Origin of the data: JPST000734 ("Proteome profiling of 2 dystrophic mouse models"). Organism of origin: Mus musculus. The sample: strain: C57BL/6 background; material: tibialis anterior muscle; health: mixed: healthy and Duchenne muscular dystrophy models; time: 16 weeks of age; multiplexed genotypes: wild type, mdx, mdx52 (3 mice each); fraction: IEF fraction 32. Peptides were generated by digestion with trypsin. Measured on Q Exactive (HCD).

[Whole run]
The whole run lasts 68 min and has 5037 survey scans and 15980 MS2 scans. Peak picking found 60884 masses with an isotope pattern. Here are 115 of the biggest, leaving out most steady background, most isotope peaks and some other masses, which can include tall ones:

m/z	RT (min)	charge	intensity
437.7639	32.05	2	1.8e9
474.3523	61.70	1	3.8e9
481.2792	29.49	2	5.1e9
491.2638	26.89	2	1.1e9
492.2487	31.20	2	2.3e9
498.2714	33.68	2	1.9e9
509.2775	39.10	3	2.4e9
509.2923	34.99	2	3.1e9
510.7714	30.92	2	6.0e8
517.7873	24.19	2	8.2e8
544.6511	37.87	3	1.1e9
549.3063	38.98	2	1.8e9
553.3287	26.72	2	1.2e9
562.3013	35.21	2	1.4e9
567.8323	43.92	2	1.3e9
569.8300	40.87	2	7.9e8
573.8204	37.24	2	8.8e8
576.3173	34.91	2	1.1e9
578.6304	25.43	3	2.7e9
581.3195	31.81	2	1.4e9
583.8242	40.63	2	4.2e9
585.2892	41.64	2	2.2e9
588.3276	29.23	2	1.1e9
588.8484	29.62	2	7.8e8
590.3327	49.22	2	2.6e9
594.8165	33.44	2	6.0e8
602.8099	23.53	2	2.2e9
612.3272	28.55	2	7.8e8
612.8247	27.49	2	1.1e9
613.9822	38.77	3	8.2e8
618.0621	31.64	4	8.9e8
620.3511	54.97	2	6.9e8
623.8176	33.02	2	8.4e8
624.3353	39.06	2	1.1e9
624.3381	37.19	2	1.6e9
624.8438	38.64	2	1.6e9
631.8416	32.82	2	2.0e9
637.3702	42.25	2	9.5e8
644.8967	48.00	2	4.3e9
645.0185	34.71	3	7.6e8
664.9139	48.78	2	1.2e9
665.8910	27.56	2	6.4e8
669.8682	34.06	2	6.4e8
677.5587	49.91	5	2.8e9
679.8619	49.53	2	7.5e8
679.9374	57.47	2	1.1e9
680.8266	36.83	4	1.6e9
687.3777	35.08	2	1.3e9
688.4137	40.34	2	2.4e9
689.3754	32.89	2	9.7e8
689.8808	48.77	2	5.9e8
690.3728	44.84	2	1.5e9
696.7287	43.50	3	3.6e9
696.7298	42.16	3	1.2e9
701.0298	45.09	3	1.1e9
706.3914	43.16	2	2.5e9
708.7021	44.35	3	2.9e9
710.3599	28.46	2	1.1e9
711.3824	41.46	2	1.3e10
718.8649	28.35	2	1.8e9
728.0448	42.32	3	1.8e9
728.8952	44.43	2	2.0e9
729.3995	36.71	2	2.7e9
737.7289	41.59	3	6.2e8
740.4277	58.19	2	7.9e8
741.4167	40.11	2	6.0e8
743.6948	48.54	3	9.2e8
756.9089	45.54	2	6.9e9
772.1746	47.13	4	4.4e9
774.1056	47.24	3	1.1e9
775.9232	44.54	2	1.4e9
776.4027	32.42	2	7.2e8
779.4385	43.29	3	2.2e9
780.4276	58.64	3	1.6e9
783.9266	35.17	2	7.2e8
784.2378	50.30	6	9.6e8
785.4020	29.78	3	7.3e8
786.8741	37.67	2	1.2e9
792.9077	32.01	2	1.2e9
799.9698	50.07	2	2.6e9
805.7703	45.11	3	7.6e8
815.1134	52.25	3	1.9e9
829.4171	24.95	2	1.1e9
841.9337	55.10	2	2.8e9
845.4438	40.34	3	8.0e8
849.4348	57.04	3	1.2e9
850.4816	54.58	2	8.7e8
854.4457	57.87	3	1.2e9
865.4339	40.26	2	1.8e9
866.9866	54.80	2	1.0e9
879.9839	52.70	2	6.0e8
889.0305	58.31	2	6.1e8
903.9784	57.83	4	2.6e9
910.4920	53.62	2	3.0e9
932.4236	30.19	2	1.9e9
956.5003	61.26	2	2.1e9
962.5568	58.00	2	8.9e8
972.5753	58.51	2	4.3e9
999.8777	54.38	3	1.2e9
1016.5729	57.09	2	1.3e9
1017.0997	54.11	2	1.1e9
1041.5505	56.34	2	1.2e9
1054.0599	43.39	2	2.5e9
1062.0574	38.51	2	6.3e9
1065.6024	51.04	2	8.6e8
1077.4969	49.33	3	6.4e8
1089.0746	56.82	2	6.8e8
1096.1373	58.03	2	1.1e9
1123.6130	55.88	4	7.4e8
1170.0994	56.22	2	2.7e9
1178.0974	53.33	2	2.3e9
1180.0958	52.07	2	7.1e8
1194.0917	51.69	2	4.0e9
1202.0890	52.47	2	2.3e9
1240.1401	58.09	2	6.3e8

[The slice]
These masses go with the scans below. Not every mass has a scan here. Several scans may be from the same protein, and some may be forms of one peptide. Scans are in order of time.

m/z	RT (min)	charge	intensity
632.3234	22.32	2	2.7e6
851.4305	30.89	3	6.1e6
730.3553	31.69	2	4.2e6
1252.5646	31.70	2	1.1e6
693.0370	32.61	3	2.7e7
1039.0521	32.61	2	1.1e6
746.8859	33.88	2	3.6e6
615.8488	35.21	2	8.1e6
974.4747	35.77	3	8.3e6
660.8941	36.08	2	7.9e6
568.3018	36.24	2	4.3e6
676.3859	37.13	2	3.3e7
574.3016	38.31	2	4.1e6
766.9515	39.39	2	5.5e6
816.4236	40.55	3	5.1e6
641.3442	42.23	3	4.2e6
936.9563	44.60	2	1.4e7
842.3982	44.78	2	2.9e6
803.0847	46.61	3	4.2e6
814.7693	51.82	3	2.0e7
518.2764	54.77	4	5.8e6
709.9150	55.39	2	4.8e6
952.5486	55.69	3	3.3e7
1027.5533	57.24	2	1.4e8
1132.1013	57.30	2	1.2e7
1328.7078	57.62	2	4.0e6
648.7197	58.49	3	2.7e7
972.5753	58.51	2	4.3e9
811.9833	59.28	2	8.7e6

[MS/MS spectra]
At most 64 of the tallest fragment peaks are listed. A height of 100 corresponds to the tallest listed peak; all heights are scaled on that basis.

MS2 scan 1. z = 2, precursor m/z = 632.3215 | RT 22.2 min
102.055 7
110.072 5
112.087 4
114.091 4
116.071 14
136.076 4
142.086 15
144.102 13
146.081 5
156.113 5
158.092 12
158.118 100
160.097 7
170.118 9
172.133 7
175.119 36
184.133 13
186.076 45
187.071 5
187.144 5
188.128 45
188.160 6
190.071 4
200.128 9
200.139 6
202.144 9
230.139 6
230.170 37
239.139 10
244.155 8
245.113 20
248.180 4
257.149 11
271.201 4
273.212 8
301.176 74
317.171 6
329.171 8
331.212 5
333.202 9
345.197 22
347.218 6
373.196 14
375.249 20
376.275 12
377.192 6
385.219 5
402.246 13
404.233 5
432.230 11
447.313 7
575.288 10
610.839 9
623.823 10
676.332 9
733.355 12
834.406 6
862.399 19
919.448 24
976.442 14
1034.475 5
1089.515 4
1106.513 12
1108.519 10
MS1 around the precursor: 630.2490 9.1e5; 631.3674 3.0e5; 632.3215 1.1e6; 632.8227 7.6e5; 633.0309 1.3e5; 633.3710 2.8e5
Marked peaks:
* 102.055 = immonium E
* 112.087 = immonium R-NH3
* 158.092 = y1-NH3
* 175.119 = y1
* 230.170 = whole tag
* 345.197 = b1
* 385.219 = y3-NH3
* 402.246 = y3
* 404.233 = a2
* 432.230 = b2
* 575.288 = b3
* 676.332 = b4
* 733.355 = b5
* 834.406 = a6
* 862.399 = b6
* 919.448 = y8
* 976.442 = b7
Putative peptide: (tmt)-DSE(me)TGENIR (0.90)
Protein: Stress-70 protein, mitochondrial (Hspa9, P38647)

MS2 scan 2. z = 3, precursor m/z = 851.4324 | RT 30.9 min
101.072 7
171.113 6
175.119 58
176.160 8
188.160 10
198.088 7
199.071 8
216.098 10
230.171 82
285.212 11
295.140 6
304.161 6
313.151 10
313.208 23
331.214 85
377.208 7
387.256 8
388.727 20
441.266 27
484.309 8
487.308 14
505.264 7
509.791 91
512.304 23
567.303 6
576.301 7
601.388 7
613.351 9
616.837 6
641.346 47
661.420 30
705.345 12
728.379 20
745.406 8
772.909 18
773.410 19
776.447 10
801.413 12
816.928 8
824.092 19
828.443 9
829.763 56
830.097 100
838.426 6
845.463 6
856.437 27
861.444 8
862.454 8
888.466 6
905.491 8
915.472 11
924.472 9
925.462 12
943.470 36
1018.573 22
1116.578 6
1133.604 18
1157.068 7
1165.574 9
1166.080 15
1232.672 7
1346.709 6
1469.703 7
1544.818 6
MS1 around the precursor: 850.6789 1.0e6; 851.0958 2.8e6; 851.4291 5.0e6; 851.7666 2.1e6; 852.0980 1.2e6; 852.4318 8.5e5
Marked peaks:
* 101.072 = immonium Q
* 175.119 = y1
* 230.171 = whole tag
* 295.140 = internal QSP-H2O
* 304.161 = y2
* 313.151 = internal QSP
* 331.214 = y3²⁺
* 377.208 = b1
* 388.727 = y4²⁺
* 441.266 = b2-CH4SO
* 505.264 = b2
* 509.791 = y6²⁺
* 512.304 = b3-CH4SO
* 567.303 = y7²⁺
* 576.301 = b3
* 616.837 = y8²⁺
* 641.346 = b4-CH4SO
* 661.420 = y3
* 705.345 = b4
* 728.379 = b5-CH4SO
* 772.909 = y11²⁺
* 773.410 = y11²⁺+i
* 776.447 = y4
* 829.763 = precursor-CH4SO³⁺
* 830.097 = precursor-CH4SO³⁺+i
* 856.437 = b6-CH4SO
* 888.466 = y5-NH3
* 905.491 = y5
* 943.470 = b7-CH4SO
* 1018.573 = y6
* 1116.578 = y7-NH3
* 1133.604 = y7
* 1232.672 = y8
* 1346.709 = y9
* 1469.703 = b12-CH4SO
* 1544.818 = y11
Putative peptide: (tmt)-M(ox)QAESQSPTNVDLEDK(tmt)ER selected as M+1 (0.99)
Protein: 182 kDa tankyrase-1-binding protein (Tnks1bp1, P58871)

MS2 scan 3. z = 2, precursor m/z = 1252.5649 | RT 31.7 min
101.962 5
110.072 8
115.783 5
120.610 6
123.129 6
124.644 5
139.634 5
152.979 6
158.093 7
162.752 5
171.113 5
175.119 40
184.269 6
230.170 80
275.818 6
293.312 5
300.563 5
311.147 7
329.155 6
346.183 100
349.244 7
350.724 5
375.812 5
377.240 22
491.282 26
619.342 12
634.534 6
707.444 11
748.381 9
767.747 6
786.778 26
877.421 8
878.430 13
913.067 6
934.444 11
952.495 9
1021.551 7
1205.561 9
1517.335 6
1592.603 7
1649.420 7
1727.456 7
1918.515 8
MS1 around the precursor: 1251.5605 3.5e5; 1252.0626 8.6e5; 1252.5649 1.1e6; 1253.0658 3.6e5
Marked peaks:
* 110.072 = immonium H
* 158.093 = y1-NH3
* 175.119 = y1
* 230.170 = whole tag
* 329.155 = y3-NH3
* 346.183 = y3
* 349.244 = a1
* 377.240 = b1
* 491.282 = b2
* 619.342 = b3
* 748.381 = b4
* 877.421 = b5
* 878.430 = b5+i
* 934.444 = b6
* 1205.561 = b9
Putative peptide: (tmt)-FNQEEGVGDTHNSYAYDGNR selected as M+2 (0.90)
Protein: E3 ubiquitin-protein ligase RNF123 (Rnf123, Q5XPI3)

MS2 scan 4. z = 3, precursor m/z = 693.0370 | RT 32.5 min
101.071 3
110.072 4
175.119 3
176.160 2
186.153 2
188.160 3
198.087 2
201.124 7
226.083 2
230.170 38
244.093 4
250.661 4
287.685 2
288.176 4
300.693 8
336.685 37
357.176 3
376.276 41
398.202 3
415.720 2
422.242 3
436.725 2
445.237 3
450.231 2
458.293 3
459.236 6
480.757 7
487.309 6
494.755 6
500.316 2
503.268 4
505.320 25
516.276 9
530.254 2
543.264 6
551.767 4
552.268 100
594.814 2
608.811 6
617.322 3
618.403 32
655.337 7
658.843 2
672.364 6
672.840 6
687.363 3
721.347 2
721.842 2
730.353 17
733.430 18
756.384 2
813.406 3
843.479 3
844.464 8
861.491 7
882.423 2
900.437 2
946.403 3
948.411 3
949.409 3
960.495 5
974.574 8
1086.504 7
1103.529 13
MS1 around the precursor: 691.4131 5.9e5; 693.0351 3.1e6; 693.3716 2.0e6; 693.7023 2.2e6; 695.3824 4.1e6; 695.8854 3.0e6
Marked peaks:
* 101.071 = immonium Q
* 230.170 = whole tag
* 244.093 = internal QD
* 250.661 = b3²⁺
* 336.685 = b5²⁺
* 357.176 = internal DIQ
* 376.276 = y1
* 415.720 = b7²⁺
* 422.242 = y5-H2O²⁺
* 450.231 = b8-H2O²⁺
* 459.236 = b8²⁺
* 487.309 = y2-H2O
* 494.755 = b9²⁺
* 500.316 = b3
* 505.320 = y2
* 543.264 = b10-H2O²⁺
* 552.268 = b10²⁺
* 608.811 = b11²⁺
* 618.403 = y3
* 655.337 = b5-NH3
* 672.364 = b5
* 672.840 = b12²⁺
* 687.363 = precursor-NH3³⁺
* 721.347 = b13-H2O²⁺
* 721.842 = b13-NH3²⁺
* 730.353 = b13²⁺
* 733.430 = y4
* 756.384 = b6-NH3
* 813.406 = b7-NH3
* 843.479 = y5-H2O
* 844.464 = y5-NH3
* 861.491 = y5
* 900.437 = b8-NH3
* 974.574 = y6
* 1086.504 = b10-NH3
* 1103.529 = b10
Putative peptide: (tmt)-GGRGDTGSADIQDLEK(tmt) (0.99)
Protein: Signal recognition particle receptor subunit beta (Srprb, P47758)

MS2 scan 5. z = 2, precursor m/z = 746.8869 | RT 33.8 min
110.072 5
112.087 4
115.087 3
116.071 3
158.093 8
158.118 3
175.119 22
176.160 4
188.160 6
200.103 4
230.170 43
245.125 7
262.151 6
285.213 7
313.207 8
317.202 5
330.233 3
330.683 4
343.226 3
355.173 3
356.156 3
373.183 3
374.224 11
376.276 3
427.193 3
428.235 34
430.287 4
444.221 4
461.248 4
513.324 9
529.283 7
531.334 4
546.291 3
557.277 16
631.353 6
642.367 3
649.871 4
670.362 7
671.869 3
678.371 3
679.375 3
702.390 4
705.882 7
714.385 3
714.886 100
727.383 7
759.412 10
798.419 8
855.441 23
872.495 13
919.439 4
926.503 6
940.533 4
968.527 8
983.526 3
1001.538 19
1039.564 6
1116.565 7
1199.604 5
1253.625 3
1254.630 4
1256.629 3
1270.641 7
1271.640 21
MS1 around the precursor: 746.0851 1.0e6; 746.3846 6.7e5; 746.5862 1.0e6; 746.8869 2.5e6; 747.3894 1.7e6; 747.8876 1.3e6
Marked peaks:
* 112.087 = immonium R-NH3
* 158.093 = y1-NH3
* 175.119 = y1
* 230.170 = whole tag
* 245.125 = y2-NH3
* 262.151 = y2
* 373.183 = y3-NH3
* 428.235 = y9-NH3²⁺
* 444.221 = y4-NH3
* 461.248 = y4
* 557.277 = b3-CH4SO
* 631.353 = y6
* 670.362 = b4-CH4SO
* 702.390 = y7
* 714.886 = precursor-CH4SO²⁺
* 727.383 = b5-CH4SO
* 759.412 = y8
* 798.419 = b6-CH4SO
* 855.441 = b7-CH4SO
* 872.495 = y9
* 919.439 = b7
* 968.527 = b8-CH4SO
* 983.526 = y10-H2O
* 1001.538 = y10
* 1039.564 = b9-CH4SO
* 1116.565 = y11
Putative peptide: (tmt)-M(ox)DELGAGIAQSR (0.99)
Protein: E3 ubiquitin-protein ligase TRIM47 (Trim47, Q8C0E3)

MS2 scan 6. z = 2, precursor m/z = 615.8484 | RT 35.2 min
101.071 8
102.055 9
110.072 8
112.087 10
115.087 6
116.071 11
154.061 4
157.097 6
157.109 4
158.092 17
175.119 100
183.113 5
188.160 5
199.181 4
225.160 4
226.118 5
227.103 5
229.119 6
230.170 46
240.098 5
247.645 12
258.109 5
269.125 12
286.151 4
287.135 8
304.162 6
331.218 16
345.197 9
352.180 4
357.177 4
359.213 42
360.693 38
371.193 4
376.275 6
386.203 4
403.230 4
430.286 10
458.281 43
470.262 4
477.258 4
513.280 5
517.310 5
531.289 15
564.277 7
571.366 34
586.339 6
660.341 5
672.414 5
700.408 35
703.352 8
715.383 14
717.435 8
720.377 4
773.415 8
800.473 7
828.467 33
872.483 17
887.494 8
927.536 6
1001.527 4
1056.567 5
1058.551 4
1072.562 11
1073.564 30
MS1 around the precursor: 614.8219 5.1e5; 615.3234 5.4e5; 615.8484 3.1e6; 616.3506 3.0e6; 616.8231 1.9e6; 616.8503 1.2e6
Marked peaks:
* 101.071 = immonium Q
* 102.055 = immonium E
* 112.087 = immonium R-NH3
* 157.109 = y1-H2O
* 158.092 = y1-NH3
* 175.119 = y1
* 229.119 = internal VE
* 230.170 = whole tag
* 240.098 = internal EQ-H2O
* 258.109 = internal EQ
* 286.151 = y2-H2O
* 287.135 = y2-NH3
* 304.162 = y2
* 331.218 = a1
* 357.177 = internal EQV
* 359.213 = b1
* 371.193 = internal LEQ
* 386.203 = y3-NH3
* 403.230 = y3
* 430.286 = a2
* 458.281 = b2
* 470.262 = internal VLEQ
* 513.280 = y4-H2O
* 531.289 = y4
* 571.366 = b3
* 672.414 = a4
* 700.408 = b4
* 773.415 = y6
* 800.473 = a5
* 828.467 = b5
* 872.483 = y7
* 927.536 = b6
Putative peptide: (tmt)-EVLEQVER (0.99)
Protein: Tyrosine-protein kinase Yes (Yes1, Q04736) (or a close relative)

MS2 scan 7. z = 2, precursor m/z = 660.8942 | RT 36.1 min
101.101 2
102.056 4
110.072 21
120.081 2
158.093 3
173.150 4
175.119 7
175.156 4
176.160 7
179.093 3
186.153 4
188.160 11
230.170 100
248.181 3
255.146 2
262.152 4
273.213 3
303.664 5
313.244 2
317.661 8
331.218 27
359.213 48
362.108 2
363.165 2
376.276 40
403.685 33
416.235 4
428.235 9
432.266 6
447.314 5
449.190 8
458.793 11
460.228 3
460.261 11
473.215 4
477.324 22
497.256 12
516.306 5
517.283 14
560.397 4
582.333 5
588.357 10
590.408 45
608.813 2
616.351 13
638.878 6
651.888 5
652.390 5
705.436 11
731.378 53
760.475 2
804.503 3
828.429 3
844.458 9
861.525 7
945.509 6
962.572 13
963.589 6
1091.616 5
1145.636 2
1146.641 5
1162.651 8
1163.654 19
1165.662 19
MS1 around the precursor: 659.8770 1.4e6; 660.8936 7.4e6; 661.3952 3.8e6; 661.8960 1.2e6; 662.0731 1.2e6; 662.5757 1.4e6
Marked peaks:
* 102.056 = immonium E
* 230.170 = whole tag
* 331.218 = a1
* 359.213 = b1
* 376.276 = y1
* 432.266 = a2
* 460.261 = b2
* 477.324 = y2
* 517.283 = b3
* 588.357 = a4
* 590.408 = y3
* 616.351 = b4
* 651.888 = precursor-H2O²⁺
* 652.390 = precursor-H2O²⁺+i
* 705.436 = y4
* 731.378 = b5
* 804.503 = y5
* 844.458 = b6
* 861.525 = y6
* 945.509 = b7
* 962.572 = y7
Putative peptide: (tmt)-ETGVDLTK(tmt) (0.99)
Protein: Stress-70 protein, mitochondrial (Hspa9, P38647)

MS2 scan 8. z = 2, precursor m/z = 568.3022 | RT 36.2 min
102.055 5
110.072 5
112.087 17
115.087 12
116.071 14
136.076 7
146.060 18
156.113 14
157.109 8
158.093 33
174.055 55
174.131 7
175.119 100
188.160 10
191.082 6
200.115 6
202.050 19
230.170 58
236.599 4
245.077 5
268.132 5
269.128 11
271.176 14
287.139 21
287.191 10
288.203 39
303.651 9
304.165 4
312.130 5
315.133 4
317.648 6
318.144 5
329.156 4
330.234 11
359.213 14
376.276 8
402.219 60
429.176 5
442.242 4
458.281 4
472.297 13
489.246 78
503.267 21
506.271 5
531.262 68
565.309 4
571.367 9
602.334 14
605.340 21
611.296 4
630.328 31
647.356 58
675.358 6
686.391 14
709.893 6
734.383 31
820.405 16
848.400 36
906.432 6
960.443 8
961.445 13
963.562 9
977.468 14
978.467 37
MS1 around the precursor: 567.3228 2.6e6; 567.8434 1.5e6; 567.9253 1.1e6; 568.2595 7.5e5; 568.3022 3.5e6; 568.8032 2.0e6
Marked peaks:
* 102.055 = immonium E
* 112.087 = immonium R-NH3
* 157.109 = y1-H2O
* 158.093 = y1-NH3
* 175.119 = y1
* 230.170 = whole tag
* 245.077 = internal DE
* 271.176 = y2-NH3
* 287.191 = b1
* 288.203 = y2
* 318.144 = internal VW(diox)
* 402.219 = b2
* 489.246 = y3-NH3
* 503.267 = a3
* 506.271 = y3
* 531.262 = b3
* 602.334 = a4
* 605.340 = y4
* 630.328 = b4
* 734.383 = y5
* 820.405 = a5
* 848.400 = b5
Putative peptide: (tmt)-GDEVW(diox)LR (0.90)
Protein: Complement C1q tumor necrosis factor-related protein 3 (C1qtnf3, Q9ES30)

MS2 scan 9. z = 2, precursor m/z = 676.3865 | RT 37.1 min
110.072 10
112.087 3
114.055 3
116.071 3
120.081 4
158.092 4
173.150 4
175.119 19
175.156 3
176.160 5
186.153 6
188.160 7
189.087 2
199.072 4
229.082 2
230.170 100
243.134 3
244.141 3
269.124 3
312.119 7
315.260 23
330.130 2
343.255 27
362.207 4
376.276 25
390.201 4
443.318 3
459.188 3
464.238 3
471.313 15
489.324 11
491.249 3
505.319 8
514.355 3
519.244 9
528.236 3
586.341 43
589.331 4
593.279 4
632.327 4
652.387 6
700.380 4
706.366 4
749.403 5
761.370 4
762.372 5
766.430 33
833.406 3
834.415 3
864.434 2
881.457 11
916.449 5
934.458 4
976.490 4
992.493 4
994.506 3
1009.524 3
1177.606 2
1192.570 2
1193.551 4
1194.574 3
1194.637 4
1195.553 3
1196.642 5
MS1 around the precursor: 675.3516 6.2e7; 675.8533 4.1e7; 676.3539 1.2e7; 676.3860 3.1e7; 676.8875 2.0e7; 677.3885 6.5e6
Marked peaks:
* 120.081 = immonium F
* 230.170 = whole tag
* 315.260 = a1
* 343.255 = b1
* 376.276 = y1
* 443.318 = a2
* 471.313 = b2
* 505.319 = y2
* 586.341 = b3
* 652.387 = y3
* 700.380 = b4
* 749.403 = y4-NH3
* 766.430 = y4
* 864.434 = y5-NH3
* 881.457 = y5
* 976.490 = b6
* 992.493 = y6-NH3
* 1009.524 = y6
Putative peptide: (tmt)-IQN(deam)NFEK(tmt) (0.99)
Protein: Glycogen debranching enzyme (Agl, F8VPN4)

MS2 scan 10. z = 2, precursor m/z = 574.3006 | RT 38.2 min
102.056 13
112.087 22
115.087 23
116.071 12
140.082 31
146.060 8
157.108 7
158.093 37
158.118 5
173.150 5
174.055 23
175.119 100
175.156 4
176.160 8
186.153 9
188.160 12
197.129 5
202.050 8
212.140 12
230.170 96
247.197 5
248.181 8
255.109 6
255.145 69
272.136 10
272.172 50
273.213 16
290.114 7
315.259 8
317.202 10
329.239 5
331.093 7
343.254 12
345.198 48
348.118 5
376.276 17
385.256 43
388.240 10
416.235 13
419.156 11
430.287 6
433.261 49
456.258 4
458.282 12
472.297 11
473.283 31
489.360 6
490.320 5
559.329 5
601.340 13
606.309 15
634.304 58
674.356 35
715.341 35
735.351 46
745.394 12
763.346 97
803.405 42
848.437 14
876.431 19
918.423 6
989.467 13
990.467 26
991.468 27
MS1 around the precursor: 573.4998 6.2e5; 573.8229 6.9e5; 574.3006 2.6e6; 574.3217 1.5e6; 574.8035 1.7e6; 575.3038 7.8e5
Marked peaks:
* 102.056 = immonium E
* 112.087 = immonium R-NH3
* 157.108 = y1-H2O
* 158.093 = y1-NH3
* 175.119 = y1
* 230.170 = whole tag
* 255.145 = y2-NH3
* 272.172 = y2
* 290.114 = internal AW(diox)
* 317.202 = a1
* 345.198 = b1
* 348.118 = internal W(diox)E
* 385.256 = y3
* 388.240 = a2
* 416.235 = b2
* 419.156 = internal AW(diox)E
* 606.309 = a3
* 634.304 = b3
* 715.341 = y5-NH3
* 735.351 = a4
* 763.346 = b4
* 803.405 = y6
* 848.437 = a5
* 876.431 = b5
Putative peptide: (tmt)-DAW(diox)EIPR (0.90)
Protein: Tyrosine-protein kinase Yes (Yes1, Q04736) (or a close relative)

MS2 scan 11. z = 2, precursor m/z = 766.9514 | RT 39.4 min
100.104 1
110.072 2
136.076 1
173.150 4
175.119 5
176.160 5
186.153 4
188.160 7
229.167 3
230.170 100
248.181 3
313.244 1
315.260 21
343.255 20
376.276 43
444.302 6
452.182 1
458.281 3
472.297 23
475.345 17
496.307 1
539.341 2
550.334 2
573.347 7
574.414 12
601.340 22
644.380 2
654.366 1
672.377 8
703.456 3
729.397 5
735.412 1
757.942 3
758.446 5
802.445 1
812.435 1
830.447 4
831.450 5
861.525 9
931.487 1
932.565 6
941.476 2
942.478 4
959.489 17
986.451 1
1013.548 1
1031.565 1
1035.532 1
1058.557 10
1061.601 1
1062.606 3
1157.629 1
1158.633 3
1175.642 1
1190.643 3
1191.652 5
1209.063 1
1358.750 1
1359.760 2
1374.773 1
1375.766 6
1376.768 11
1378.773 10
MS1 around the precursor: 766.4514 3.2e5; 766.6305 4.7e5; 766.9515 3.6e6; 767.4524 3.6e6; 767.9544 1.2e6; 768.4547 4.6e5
Marked peaks:
* 230.170 = whole tag
* 315.260 = a1
* 343.255 = b1
* 376.276 = y1
* 444.302 = a2
* 472.297 = b2
* 475.345 = y2
* 573.347 = a3
* 574.414 = y3
* 601.340 = b3
* 644.380 = a4
* 654.366 = b4-H2O
* 672.377 = b4
* 703.456 = y4
* 729.397 = b5
* 757.942 = precursor-H2O²⁺
* 758.446 = precursor-H2O²⁺+i
* 812.435 = b6-H2O
* 830.447 = b6
* 861.525 = y6
* 932.565 = y7
* 941.476 = b7-H2O
* 959.489 = b7
* 1058.557 = b8
* 1061.601 = y8
* 1157.629 = b9
* 1190.643 = y9
Putative peptide: (tmt)-IQ(deam)EAGTEVVK(tmt) (0.99)
Protein: Malate dehydrogenase, mitochondrial (Mdh2, P08249)

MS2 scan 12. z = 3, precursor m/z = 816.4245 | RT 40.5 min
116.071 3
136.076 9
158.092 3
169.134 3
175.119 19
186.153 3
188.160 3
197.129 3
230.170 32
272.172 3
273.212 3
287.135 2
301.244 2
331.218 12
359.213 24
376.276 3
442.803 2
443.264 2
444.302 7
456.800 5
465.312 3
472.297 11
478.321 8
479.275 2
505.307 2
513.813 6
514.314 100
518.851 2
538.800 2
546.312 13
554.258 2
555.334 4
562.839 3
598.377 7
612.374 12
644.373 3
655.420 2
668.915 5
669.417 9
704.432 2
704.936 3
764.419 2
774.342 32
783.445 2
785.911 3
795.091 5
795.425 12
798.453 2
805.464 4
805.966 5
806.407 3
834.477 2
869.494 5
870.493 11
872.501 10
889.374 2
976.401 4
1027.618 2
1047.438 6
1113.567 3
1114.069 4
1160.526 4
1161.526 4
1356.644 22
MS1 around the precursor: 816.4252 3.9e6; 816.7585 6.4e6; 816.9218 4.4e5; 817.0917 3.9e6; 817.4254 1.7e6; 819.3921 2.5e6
Marked peaks:
* 136.076 = immonium Y
* 158.092 = y1-NH3
* 175.119 = y1
* 230.170 = whole tag
* 287.135 = y2-NH3
* 331.218 = a1
* 359.213 = b1
* 444.302 = a2
* 472.297 = b2
* 546.312 = b5²⁺
* 554.258 = y4
* 555.334 = b3-CH4SO
* 644.373 = b7²⁺
* 669.417 = internal K(tmt)DPV
* 774.342 = y6
* 795.091 = precursor-CH4SO³⁺
* 795.425 = precursor-CH4SO³⁺+i
* 889.374 = y7
* 976.401 = y8
* 1027.618 = b5-CH4SO
* 1047.438 = y9
* 1160.526 = y10
* 1161.526 = y10+i
* 1356.644 = y12
Putative peptide: (tmt)-ELM(ox)K(tmt)DPVIASDGYSYER (0.99)
Protein: WD repeat, SAM and U-box domain-containing protein 1 (Wdsub1, Q9D0I6)

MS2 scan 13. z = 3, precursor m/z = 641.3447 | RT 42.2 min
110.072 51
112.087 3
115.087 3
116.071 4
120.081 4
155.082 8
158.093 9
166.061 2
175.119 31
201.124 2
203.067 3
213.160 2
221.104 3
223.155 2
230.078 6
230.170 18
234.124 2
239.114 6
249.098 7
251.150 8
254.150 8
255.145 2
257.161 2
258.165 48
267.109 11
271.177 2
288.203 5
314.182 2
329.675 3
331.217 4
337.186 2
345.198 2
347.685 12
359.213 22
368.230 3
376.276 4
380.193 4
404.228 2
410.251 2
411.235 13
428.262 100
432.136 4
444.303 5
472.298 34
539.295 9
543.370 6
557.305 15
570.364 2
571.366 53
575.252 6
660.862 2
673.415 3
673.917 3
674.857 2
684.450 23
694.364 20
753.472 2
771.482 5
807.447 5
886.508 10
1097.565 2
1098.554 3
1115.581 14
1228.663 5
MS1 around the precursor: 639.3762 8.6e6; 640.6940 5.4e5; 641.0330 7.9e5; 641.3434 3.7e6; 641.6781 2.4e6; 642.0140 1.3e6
Marked peaks:
* 110.072 = immonium H
* 112.087 = immonium R-NH3
* 155.082 = internal PG
* 158.093 = y1-NH3
* 175.119 = y1
* 201.124 = internal LS
* 203.067 = internal SN(deam)
* 213.160 = internal LV
* 223.155 = internal LH-CO
* 230.078 = internal N(deam)N
* 230.170 = whole tag
* 239.114 = internal HE-CO
* 249.098 = internal HE-H2O
* 251.150 = internal LH
* 254.150 = internal PGV
* 257.161 = y2-NH3
* 267.109 = internal HE
* 314.182 = y3-NH3
* 331.217 = a1
* 347.685 = y6²⁺
* 359.213 = b1
* 380.193 = internal LHE
* 404.228 = y7²⁺
* 410.251 = y4-H2O
* 411.235 = y4-NH3
* 428.262 = y4
* 432.136 = internal SN(deam)ND
* 444.303 = a2
* 472.298 = b2
* 539.295 = y5-H2O
* 543.370 = a3
* 557.305 = y5
* 571.366 = b3
* 674.857 = b10-NH3²⁺
* 684.450 = b4
* 694.364 = y6
* 753.472 = b5-H2O
* 771.482 = b5
* 807.447 = y7
* 886.508 = b6
* 1097.565 = b8-H2O
* 1098.554 = b8-NH3
* 1115.581 = b8
* 1228.663 = b9
Putative peptide: (tmt)-ELVLSN(deam)NDLHEPGVR (0.95)
Protein: Ribonuclease inhibitor (Rnh1, Q91VI7)

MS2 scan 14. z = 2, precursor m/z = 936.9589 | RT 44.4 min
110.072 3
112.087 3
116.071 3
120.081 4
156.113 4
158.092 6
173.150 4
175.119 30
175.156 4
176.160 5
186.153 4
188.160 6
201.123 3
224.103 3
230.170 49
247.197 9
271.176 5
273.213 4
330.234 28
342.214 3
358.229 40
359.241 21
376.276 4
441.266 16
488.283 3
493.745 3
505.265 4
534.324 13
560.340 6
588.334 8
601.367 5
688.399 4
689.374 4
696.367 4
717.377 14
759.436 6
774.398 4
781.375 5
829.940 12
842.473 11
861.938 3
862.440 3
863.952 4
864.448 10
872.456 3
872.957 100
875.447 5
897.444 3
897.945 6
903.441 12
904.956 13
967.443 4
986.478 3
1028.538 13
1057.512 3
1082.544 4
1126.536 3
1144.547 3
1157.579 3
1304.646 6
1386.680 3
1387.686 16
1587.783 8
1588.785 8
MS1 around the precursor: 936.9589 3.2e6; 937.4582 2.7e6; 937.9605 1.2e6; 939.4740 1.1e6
Marked peaks:
* 112.087 = immonium R-NH3
* 120.081 = immonium F
* 158.092 = y1-NH3
* 175.119 = y1
* 230.170 = whole tag
* 271.176 = y2-NH3
* 330.234 = a1
* 342.214 = y3-NH3
* 358.229 = b1
* 359.241 = y3
* 441.266 = b2-CH4SO
* 488.283 = y4
* 505.265 = b2
* 588.334 = b3-CH4SO
* 601.367 = y5
* 688.399 = y6
* 717.377 = b4-CH4SO
* 759.436 = y7
* 774.398 = b5-CH4SO
* 781.375 = b4
* 842.473 = y8-CH4SO
* 903.441 = b6-CH4SO
* 904.956 = precursor-CH4SO²⁺
* 967.443 = b6
* 1028.538 = y10-CH4SO
* 1157.579 = y11-CH4SO
* 1304.646 = y12-CH4SO
Putative peptide: (tmt)-QM(ox)FEGEM(ox)ASLEALR (0.99)
Protein: Fructosamine-3-kinase (Fn3k, Q9ER35)

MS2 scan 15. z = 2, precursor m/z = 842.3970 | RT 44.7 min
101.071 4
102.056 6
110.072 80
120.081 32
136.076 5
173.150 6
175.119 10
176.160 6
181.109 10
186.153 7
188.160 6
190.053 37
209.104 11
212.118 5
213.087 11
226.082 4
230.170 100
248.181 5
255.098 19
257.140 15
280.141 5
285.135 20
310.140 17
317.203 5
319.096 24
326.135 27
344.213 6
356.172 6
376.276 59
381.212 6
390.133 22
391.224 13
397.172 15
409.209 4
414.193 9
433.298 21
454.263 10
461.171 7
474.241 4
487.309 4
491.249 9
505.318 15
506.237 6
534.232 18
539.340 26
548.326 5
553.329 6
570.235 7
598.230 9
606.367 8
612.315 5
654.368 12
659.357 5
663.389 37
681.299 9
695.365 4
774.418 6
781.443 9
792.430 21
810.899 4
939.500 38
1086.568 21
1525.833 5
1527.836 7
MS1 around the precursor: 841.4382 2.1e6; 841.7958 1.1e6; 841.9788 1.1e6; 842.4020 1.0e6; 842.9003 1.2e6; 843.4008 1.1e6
Marked peaks:
* 102.056 = immonium E
* 110.072 = immonium H
* 120.081 = immonium F
* 181.109 = internal AH-CO
* 190.053 = b1
* 209.104 = internal AH
* 230.170 = whole tag
* 255.098 = b2-CH4SO
* 257.140 = internal HF-CO
* 280.141 = internal AAH
* 285.135 = internal HF
* 319.096 = b2
* 326.135 = b3-CH4SO
* 356.172 = internal AHF
* 376.276 = y1
* 390.133 = b3
* 397.172 = b4-CH4SO
* 461.171 = b4
* 487.309 = y2-H2O
* 505.318 = y2
* 534.232 = b5-CH4SO
* 570.235 = a5
* 598.230 = b5
* 606.367 = y3
* 612.315 = y8²⁺
* 663.389 = y4
* 681.299 = b6-CH4SO
* 774.418 = y5-H2O
* 792.430 = y5
* 939.500 = y6
* 1086.568 = y7
Putative peptide: (ac)-M(ox)EAAHFFEGTEK(tmt) (0.99)
Protein: S-adenosylmethionine decarboxylase proenzyme 1 (Amd1, P0DMN7) (or a close relative)

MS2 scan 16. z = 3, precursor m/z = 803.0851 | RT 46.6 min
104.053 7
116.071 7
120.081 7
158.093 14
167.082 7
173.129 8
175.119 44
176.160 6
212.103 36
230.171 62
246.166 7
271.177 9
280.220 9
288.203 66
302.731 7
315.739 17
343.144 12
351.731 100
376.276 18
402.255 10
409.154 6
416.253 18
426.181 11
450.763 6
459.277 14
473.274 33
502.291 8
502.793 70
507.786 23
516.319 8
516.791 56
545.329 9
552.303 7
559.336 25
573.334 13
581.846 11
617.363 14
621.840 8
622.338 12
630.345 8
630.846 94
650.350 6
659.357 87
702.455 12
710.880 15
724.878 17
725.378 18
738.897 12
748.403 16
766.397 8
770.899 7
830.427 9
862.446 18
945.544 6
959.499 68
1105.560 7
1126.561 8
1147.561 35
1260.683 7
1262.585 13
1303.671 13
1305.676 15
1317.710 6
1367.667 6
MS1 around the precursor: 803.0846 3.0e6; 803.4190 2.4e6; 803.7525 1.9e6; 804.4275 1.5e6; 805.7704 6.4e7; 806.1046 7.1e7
Marked peaks:
* 104.053 = immonium M
* 158.093 = y1-NH3
* 175.119 = y1
* 212.103 = internal PN
* 230.171 = whole tag
* 271.177 = y2-NH3
* 288.203 = y2
* 343.144 = internal MPN
* 351.731 = b2²⁺
* 416.253 = b3²⁺
* 473.274 = b4²⁺
* 507.786 = b5-H2O²⁺
* 516.319 = y4
* 516.791 = b5²⁺
* 573.334 = b6²⁺
* 617.363 = y5
* 621.840 = b7-H2O²⁺
* 622.338 = b7-NH3²⁺
* 630.846 = b7²⁺
* 650.350 = b8-H2O²⁺
* 659.357 = b8²⁺
* 702.455 = b2
* 724.878 = b9²⁺
* 725.378 = b9²⁺+i
* 748.403 = y6
* 830.427 = b11²⁺
* 862.446 = y7
* 945.544 = b4
* 959.499 = y8
* 1147.561 = y10
* 1260.683 = b7
* 1262.585 = y11
* 1317.710 = b8
Putative peptide: (tmt)-K(tmt)DENSIN(deam)GMPNMTVELR (0.99)
Protein: Glycogen debranching enzyme (Agl, F8VPN4)

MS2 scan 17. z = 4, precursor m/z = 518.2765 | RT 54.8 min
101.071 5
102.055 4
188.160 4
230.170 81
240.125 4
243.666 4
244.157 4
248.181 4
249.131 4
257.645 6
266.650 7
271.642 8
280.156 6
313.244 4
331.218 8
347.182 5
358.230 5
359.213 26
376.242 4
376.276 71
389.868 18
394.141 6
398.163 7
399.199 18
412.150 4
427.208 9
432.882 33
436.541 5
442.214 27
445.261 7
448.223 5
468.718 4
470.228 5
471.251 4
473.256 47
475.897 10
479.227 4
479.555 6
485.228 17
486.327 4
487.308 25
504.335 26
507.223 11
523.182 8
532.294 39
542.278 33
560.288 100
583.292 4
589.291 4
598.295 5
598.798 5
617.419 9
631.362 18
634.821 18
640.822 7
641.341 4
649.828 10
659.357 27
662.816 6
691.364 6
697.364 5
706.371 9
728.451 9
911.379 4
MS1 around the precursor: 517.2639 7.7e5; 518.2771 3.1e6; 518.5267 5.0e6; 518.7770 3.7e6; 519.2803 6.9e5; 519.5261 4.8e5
Marked peaks:
* 101.071 = immonium Q
* 102.055 = immonium E
* 230.170 = whole tag
* 244.157 = y2-NH3²⁺
* 331.218 = a1
* 359.213 = b1
* 376.276 = y1
* 445.261 = a2
* 448.223 = y5-H2O²⁺
* 473.256 = b2
* 486.327 = y2-H2O
* 487.308 = y2-NH3
* 504.335 = y2
* 532.294 = a3
* 542.278 = b3-H2O
* 560.288 = b3
* 617.419 = y3
* 631.362 = a4
* 640.822 = y9-H2O²⁺
* 641.341 = b4-H2O
* 649.828 = y9²⁺
* 659.357 = b4
* 697.364 = y10-H2O²⁺
* 706.371 = y10²⁺
* 728.451 = y4-H2O
Putative peptide: (tmt)-ENSVLGSIQEELQK(tmt) with a calcium ion in place of two protons (+37.947 Da); the site is not settled (0.90)
Protein: Inactive ADP-ribosyltransferase ARH2 (Adprhl1, Q8BGK2)

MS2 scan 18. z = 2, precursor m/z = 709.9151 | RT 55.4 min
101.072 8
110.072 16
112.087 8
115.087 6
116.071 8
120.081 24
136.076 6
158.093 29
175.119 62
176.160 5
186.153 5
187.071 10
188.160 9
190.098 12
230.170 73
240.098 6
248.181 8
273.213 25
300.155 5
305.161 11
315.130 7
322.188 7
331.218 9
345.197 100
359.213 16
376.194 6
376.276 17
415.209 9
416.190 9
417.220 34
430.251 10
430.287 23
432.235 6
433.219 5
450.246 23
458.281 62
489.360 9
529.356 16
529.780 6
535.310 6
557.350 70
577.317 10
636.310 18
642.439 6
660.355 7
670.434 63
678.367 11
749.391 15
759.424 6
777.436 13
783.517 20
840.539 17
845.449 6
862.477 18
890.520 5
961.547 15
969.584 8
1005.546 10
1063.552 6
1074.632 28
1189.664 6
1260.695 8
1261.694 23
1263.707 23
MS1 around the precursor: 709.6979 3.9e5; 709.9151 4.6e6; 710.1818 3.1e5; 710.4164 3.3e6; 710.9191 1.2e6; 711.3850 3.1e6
Marked peaks:
* 101.072 = immonium Q
* 112.087 = immonium R-NH3
* 120.081 = immonium F
* 158.093 = y1-NH3
* 175.119 = y1
* 187.071 = internal GE
* 230.170 = whole tag
* 300.155 = internal LGE
* 305.161 = y2-NH3
* 315.130 = internal GEQ
* 322.188 = y2
* 345.197 = b1
* 430.287 = a2
* 432.235 = y3-H2O
* 433.219 = y3-NH3
* 450.246 = y3
* 458.281 = b2
* 529.356 = a3
* 557.350 = b3
* 636.310 = y5
* 642.439 = a4
* 670.434 = b4
* 749.391 = y6
* 783.517 = b5
* 840.539 = b6
* 845.449 = y7-NH3
* 862.477 = y7
* 961.547 = y8
* 969.584 = b7
* 1074.632 = y9
Putative peptide: (tmt)-DLVLLGEQFR (0.99)
Protein: Guanylate cyclase soluble subunit beta-1 (Gucy1b1, O54865)

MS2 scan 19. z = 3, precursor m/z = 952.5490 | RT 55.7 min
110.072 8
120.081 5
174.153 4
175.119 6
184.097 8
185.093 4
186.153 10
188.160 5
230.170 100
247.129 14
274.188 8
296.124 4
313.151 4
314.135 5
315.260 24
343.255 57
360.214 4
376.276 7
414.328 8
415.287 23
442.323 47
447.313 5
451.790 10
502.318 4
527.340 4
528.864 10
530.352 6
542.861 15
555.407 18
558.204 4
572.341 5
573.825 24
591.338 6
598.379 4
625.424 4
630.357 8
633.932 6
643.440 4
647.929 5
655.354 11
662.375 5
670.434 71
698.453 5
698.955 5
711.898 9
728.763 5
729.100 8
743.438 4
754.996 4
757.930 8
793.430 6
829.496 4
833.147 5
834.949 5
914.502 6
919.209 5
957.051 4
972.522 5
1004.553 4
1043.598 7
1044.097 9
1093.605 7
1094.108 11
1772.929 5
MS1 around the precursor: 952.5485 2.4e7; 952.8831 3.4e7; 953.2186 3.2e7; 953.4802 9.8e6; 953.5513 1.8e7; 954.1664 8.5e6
Marked peaks: no ion series assigned
Putative peptide: unidentified

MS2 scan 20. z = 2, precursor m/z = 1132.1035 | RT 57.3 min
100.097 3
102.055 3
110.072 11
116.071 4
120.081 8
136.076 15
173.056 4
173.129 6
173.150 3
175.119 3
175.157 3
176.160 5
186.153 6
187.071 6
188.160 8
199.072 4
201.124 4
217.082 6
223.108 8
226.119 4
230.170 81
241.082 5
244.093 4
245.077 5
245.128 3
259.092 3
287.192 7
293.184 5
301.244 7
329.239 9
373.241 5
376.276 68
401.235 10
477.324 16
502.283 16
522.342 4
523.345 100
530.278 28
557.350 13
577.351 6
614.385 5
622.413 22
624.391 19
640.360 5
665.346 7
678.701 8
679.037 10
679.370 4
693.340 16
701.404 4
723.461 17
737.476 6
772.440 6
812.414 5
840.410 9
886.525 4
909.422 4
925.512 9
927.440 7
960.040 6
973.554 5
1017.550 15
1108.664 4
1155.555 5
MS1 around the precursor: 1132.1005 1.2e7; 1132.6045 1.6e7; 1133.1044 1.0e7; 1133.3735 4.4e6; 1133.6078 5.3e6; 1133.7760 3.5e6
Marked peaks:
* 102.055 = immonium E
* 120.081 = immonium F
* 136.076 = immonium Y
* 230.170 = whole tag
* 287.192 = b1
* 373.241 = a2
* 376.276 = y1
* 401.235 = b2
* 477.324 = y2
* 502.283 = a3
* 530.278 = b3
* 624.391 = y3
* 665.346 = a4
* 693.340 = b4
* 737.476 = y4
* 812.414 = a5
* 840.410 = b5
* 927.440 = b6
* 1108.664 = y8
* 1155.555 = b8
Putative peptide: (tmt)-GNEYFSIDNSGLIFTK(tmt) (0.99)
Protein: Cadherin-5 (Cdh5, P55284)

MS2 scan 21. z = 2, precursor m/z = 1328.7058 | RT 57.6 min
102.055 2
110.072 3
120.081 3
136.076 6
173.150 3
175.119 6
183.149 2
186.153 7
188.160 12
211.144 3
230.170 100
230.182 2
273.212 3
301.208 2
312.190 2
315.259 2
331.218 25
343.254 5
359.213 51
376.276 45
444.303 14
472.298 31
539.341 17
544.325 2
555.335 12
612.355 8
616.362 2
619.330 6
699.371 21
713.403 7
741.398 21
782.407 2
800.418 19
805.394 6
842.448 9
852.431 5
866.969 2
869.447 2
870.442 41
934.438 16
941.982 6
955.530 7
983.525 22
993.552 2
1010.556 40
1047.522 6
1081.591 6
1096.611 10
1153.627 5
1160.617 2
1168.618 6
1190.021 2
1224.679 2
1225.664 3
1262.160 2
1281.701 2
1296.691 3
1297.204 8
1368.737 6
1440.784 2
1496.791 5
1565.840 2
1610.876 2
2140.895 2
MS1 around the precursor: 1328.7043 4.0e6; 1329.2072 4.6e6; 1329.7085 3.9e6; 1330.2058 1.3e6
Marked peaks:
* 102.055 = immonium E
* 136.076 = immonium Y
* 183.149 = internal PL-CO
* 211.144 = internal PL
* 230.170 = whole tag
* 312.190 = internal PLT
* 331.218 = a1
* 359.213 = b1
* 376.276 = y1
* 444.303 = a2
* 472.298 = b2
* 539.341 = y2
* 555.335 = b3-CH4SO
* 612.355 = b4-CH4SO
* 619.330 = b3
* 699.371 = y3
* 741.398 = b5-CH4SO
* 782.407 = y4-H2O
* 800.418 = y4
* 805.394 = b5
* 870.442 = b6-CH4SO
* 934.438 = b6
* 983.525 = b7-CH4SO
* 1010.556 = y6
* 1047.522 = b7
* 1081.591 = y7
* 1096.611 = b8-CH4SO
* 1153.627 = b9-CH4SO
* 1160.617 = b8
* 1168.618 = y8
* 1281.701 = y9
* 1368.737 = y10
* 1496.791 = y12
Putative peptide: (tmt)-ELM(ox)GEEILGASLSAPLTC(cam)YK(tmt) (0.99)
Protein: Leucine--tRNA ligase, cytoplasmic (Lars1, Q8BMJ2)

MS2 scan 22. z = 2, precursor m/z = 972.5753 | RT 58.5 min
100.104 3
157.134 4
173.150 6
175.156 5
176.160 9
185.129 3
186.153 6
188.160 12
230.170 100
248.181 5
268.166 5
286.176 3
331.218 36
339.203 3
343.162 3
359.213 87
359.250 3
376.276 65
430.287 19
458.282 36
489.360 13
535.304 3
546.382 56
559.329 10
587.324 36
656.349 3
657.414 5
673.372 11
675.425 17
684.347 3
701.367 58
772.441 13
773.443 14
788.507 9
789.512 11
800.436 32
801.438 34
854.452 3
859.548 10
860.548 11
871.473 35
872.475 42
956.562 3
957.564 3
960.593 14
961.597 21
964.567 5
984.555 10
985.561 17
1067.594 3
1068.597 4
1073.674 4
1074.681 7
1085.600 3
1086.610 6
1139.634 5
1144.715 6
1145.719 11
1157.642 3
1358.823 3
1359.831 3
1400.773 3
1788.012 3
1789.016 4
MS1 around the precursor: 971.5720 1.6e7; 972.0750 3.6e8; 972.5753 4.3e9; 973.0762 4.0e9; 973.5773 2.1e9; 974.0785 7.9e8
Marked peaks:
* 157.134 = internal AI-CO
* 185.129 = internal AI
* 230.170 = whole tag
* 268.166 = internal AIT-H2O
* 286.176 = internal AIT
* 331.218 = a1
* 343.162 = internal VEN
* 359.213 = b1
* 359.250 = y1-NH3
* 376.276 = y1
* 430.287 = a2
* 458.282 = b2
* 489.360 = y2
* 546.382 = y3
* 559.329 = a3
* 587.324 = b3
* 657.414 = y4-H2O
* 673.372 = a4
* 675.425 = y4
* 684.347 = b4-NH3
* 701.367 = b4
* 772.441 = a5
* 788.507 = y5
* 800.436 = b5
* 854.452 = b6-NH3
* 859.548 = y6
* 871.473 = b6
* 956.562 = a7
* 957.564 = a7+i
* 960.593 = y7
* 984.555 = b7
* 1067.594 = b8-H2O
* 1073.674 = y8
* 1085.600 = b8
* 1144.715 = y9
Putative peptide: (tmt)-EVENVAITALEGLK(tmt) (0.99)
Protein: Creatine kinase S-type, mitochondrial (Ckmt2, Q6P8J7)

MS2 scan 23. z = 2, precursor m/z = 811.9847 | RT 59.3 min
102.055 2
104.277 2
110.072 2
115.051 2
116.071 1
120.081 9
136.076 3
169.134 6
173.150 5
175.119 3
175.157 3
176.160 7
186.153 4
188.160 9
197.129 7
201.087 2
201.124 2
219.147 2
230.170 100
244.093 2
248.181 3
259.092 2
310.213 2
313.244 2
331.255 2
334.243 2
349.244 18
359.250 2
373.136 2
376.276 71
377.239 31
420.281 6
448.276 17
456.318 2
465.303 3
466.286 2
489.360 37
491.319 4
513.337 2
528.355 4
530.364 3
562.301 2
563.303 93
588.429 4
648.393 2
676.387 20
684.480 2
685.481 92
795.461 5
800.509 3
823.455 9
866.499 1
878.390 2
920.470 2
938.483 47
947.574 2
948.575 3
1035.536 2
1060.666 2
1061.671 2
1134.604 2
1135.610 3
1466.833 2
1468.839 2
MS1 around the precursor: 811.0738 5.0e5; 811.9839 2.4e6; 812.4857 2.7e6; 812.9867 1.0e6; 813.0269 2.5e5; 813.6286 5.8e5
Marked peaks:
* 120.081 = immonium F
* 169.134 = internal PV-CO
* 197.129 = internal PV
* 230.170 = whole tag
* 310.213 = internal PVI
* 349.244 = a1
* 359.250 = y1-NH3
* 376.276 = y1
* 377.239 = b1
* 420.281 = a2
* 448.276 = b2
* 489.360 = y2
* 563.303 = b3
* 588.429 = y3
* 648.393 = a4
* 676.387 = b4
* 685.481 = y4
* 795.461 = a5
* 800.509 = y5
* 823.455 = b5
* 920.470 = b6-H2O
* 938.483 = b6
* 947.574 = y6
* 1035.536 = b7
* 1060.666 = y7
* 1061.671 = y7+i
* 1134.604 = b8
* 1135.610 = b8+i
Putative peptide: (tmt)-FADLFDPVIK(tmt) (0.99)
Protein: Creatine kinase S-type, mitochondrial (Ckmt2, Q6P8J7)

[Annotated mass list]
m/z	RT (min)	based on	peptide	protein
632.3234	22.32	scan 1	(tmt)-DSE(me)TGENIR	Hspa9
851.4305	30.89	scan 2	(tmt)-M(ox)QAESQSPTNVDLEDK(tmt)ER selected as M+1	Tnks1bp1
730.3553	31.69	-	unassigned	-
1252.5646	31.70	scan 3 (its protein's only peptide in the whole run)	(tmt)-FNQEEGVGDTHNSYAYDGNR selected as M+2	Rnf123 (rests on one peptide)
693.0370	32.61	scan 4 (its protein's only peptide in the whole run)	(tmt)-GGRGDTGSADIQDLEK(tmt)	Srprb (rests on one peptide)
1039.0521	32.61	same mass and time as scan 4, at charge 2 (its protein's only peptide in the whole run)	(tmt)-GGRGDTGSADIQDLEK(tmt)	Srprb (rests on one peptide)
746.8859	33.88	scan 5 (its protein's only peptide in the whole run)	(tmt)-M(ox)DELGAGIAQSR	Trim47 (rests on one peptide)
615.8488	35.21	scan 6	(tmt)-EVLEQVER	Yes1 (or a close relative)
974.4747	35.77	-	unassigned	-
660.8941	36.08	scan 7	(tmt)-ETGVDLTK(tmt)	Hspa9
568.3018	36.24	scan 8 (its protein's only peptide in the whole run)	(tmt)-GDEVW(diox)LR	C1qtnf3 (rests on one peptide)
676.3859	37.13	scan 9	(tmt)-IQN(deam)NFEK(tmt)	Agl
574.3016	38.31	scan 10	(tmt)-DAW(diox)EIPR	Yes1 (or a close relative)
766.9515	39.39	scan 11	(tmt)-IQ(deam)EAGTEVVK(tmt)	Mdh2
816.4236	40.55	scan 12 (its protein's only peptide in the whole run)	(tmt)-ELM(ox)K(tmt)DPVIASDGYSYER	Wdsub1 (rests on one peptide)
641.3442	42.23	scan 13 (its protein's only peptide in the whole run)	(tmt)-ELVLSN(deam)NDLHEPGVR	Rnh1 (rests on one peptide)
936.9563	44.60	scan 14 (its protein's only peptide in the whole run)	(tmt)-QM(ox)FEGEM(ox)ASLEALR	Fn3k (rests on one peptide)
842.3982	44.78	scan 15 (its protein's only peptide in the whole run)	(ac)-M(ox)EAAHFFEGTEK(tmt)	Amd1 (or a close relative) (rests on one peptide)
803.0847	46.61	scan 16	(tmt)-K(tmt)DENSIN(deam)GMPNMTVELR	Agl
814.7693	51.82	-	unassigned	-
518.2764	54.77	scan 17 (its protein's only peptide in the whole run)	(tmt)-ENSVLGSIQEELQK(tmt) + a calcium ion in place of two protons (+37.947 Da) (site open)	Adprhl1 (rests on one peptide)
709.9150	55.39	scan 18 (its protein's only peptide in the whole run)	(tmt)-DLVLLGEQFR	Gucy1b1 (rests on one peptide)
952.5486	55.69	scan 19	unassigned	-
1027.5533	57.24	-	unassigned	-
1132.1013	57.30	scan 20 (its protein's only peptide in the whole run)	(tmt)-GNEYFSIDNSGLIFTK(tmt)	Cdh5 (rests on one peptide)
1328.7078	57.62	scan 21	(tmt)-ELM(ox)GEEILGASLSAPLTC(cam)YK(tmt)	Lars1
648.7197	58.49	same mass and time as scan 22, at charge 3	(tmt)-EVENVAITALEGLK(tmt)	Ckmt2
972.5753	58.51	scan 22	(tmt)-EVENVAITALEGLK(tmt)	Ckmt2
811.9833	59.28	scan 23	(tmt)-FADLFDPVIK(tmt)	Ckmt2

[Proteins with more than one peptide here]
- Scans 1 and 7: 2 peptides of Stress-70 protein, mitochondrial (Hspa9, P38647). These scans cover residues 293-300 and 626-634 of its 679 residues.
- Scans 6 and 10: 2 peptides of Tyrosine-protein kinase Yes (Yes1, Q04736). These scans cover residues 266-272 and 478-485 of its 541 residues. Each could also come from a close relative.
- Scans 9 and 16: 2 peptides of Glycogen debranching enzyme (Agl, F8VPN4). These scans cover residues 791-807 and 1331-1337 of its 1532 residues.
- Scans 22 and 23: 2 peptides of Creatine kinase S-type, mitochondrial (Ckmt2, Q6P8J7). These scans cover residues 119-128 and 187-200 of its 419 residues.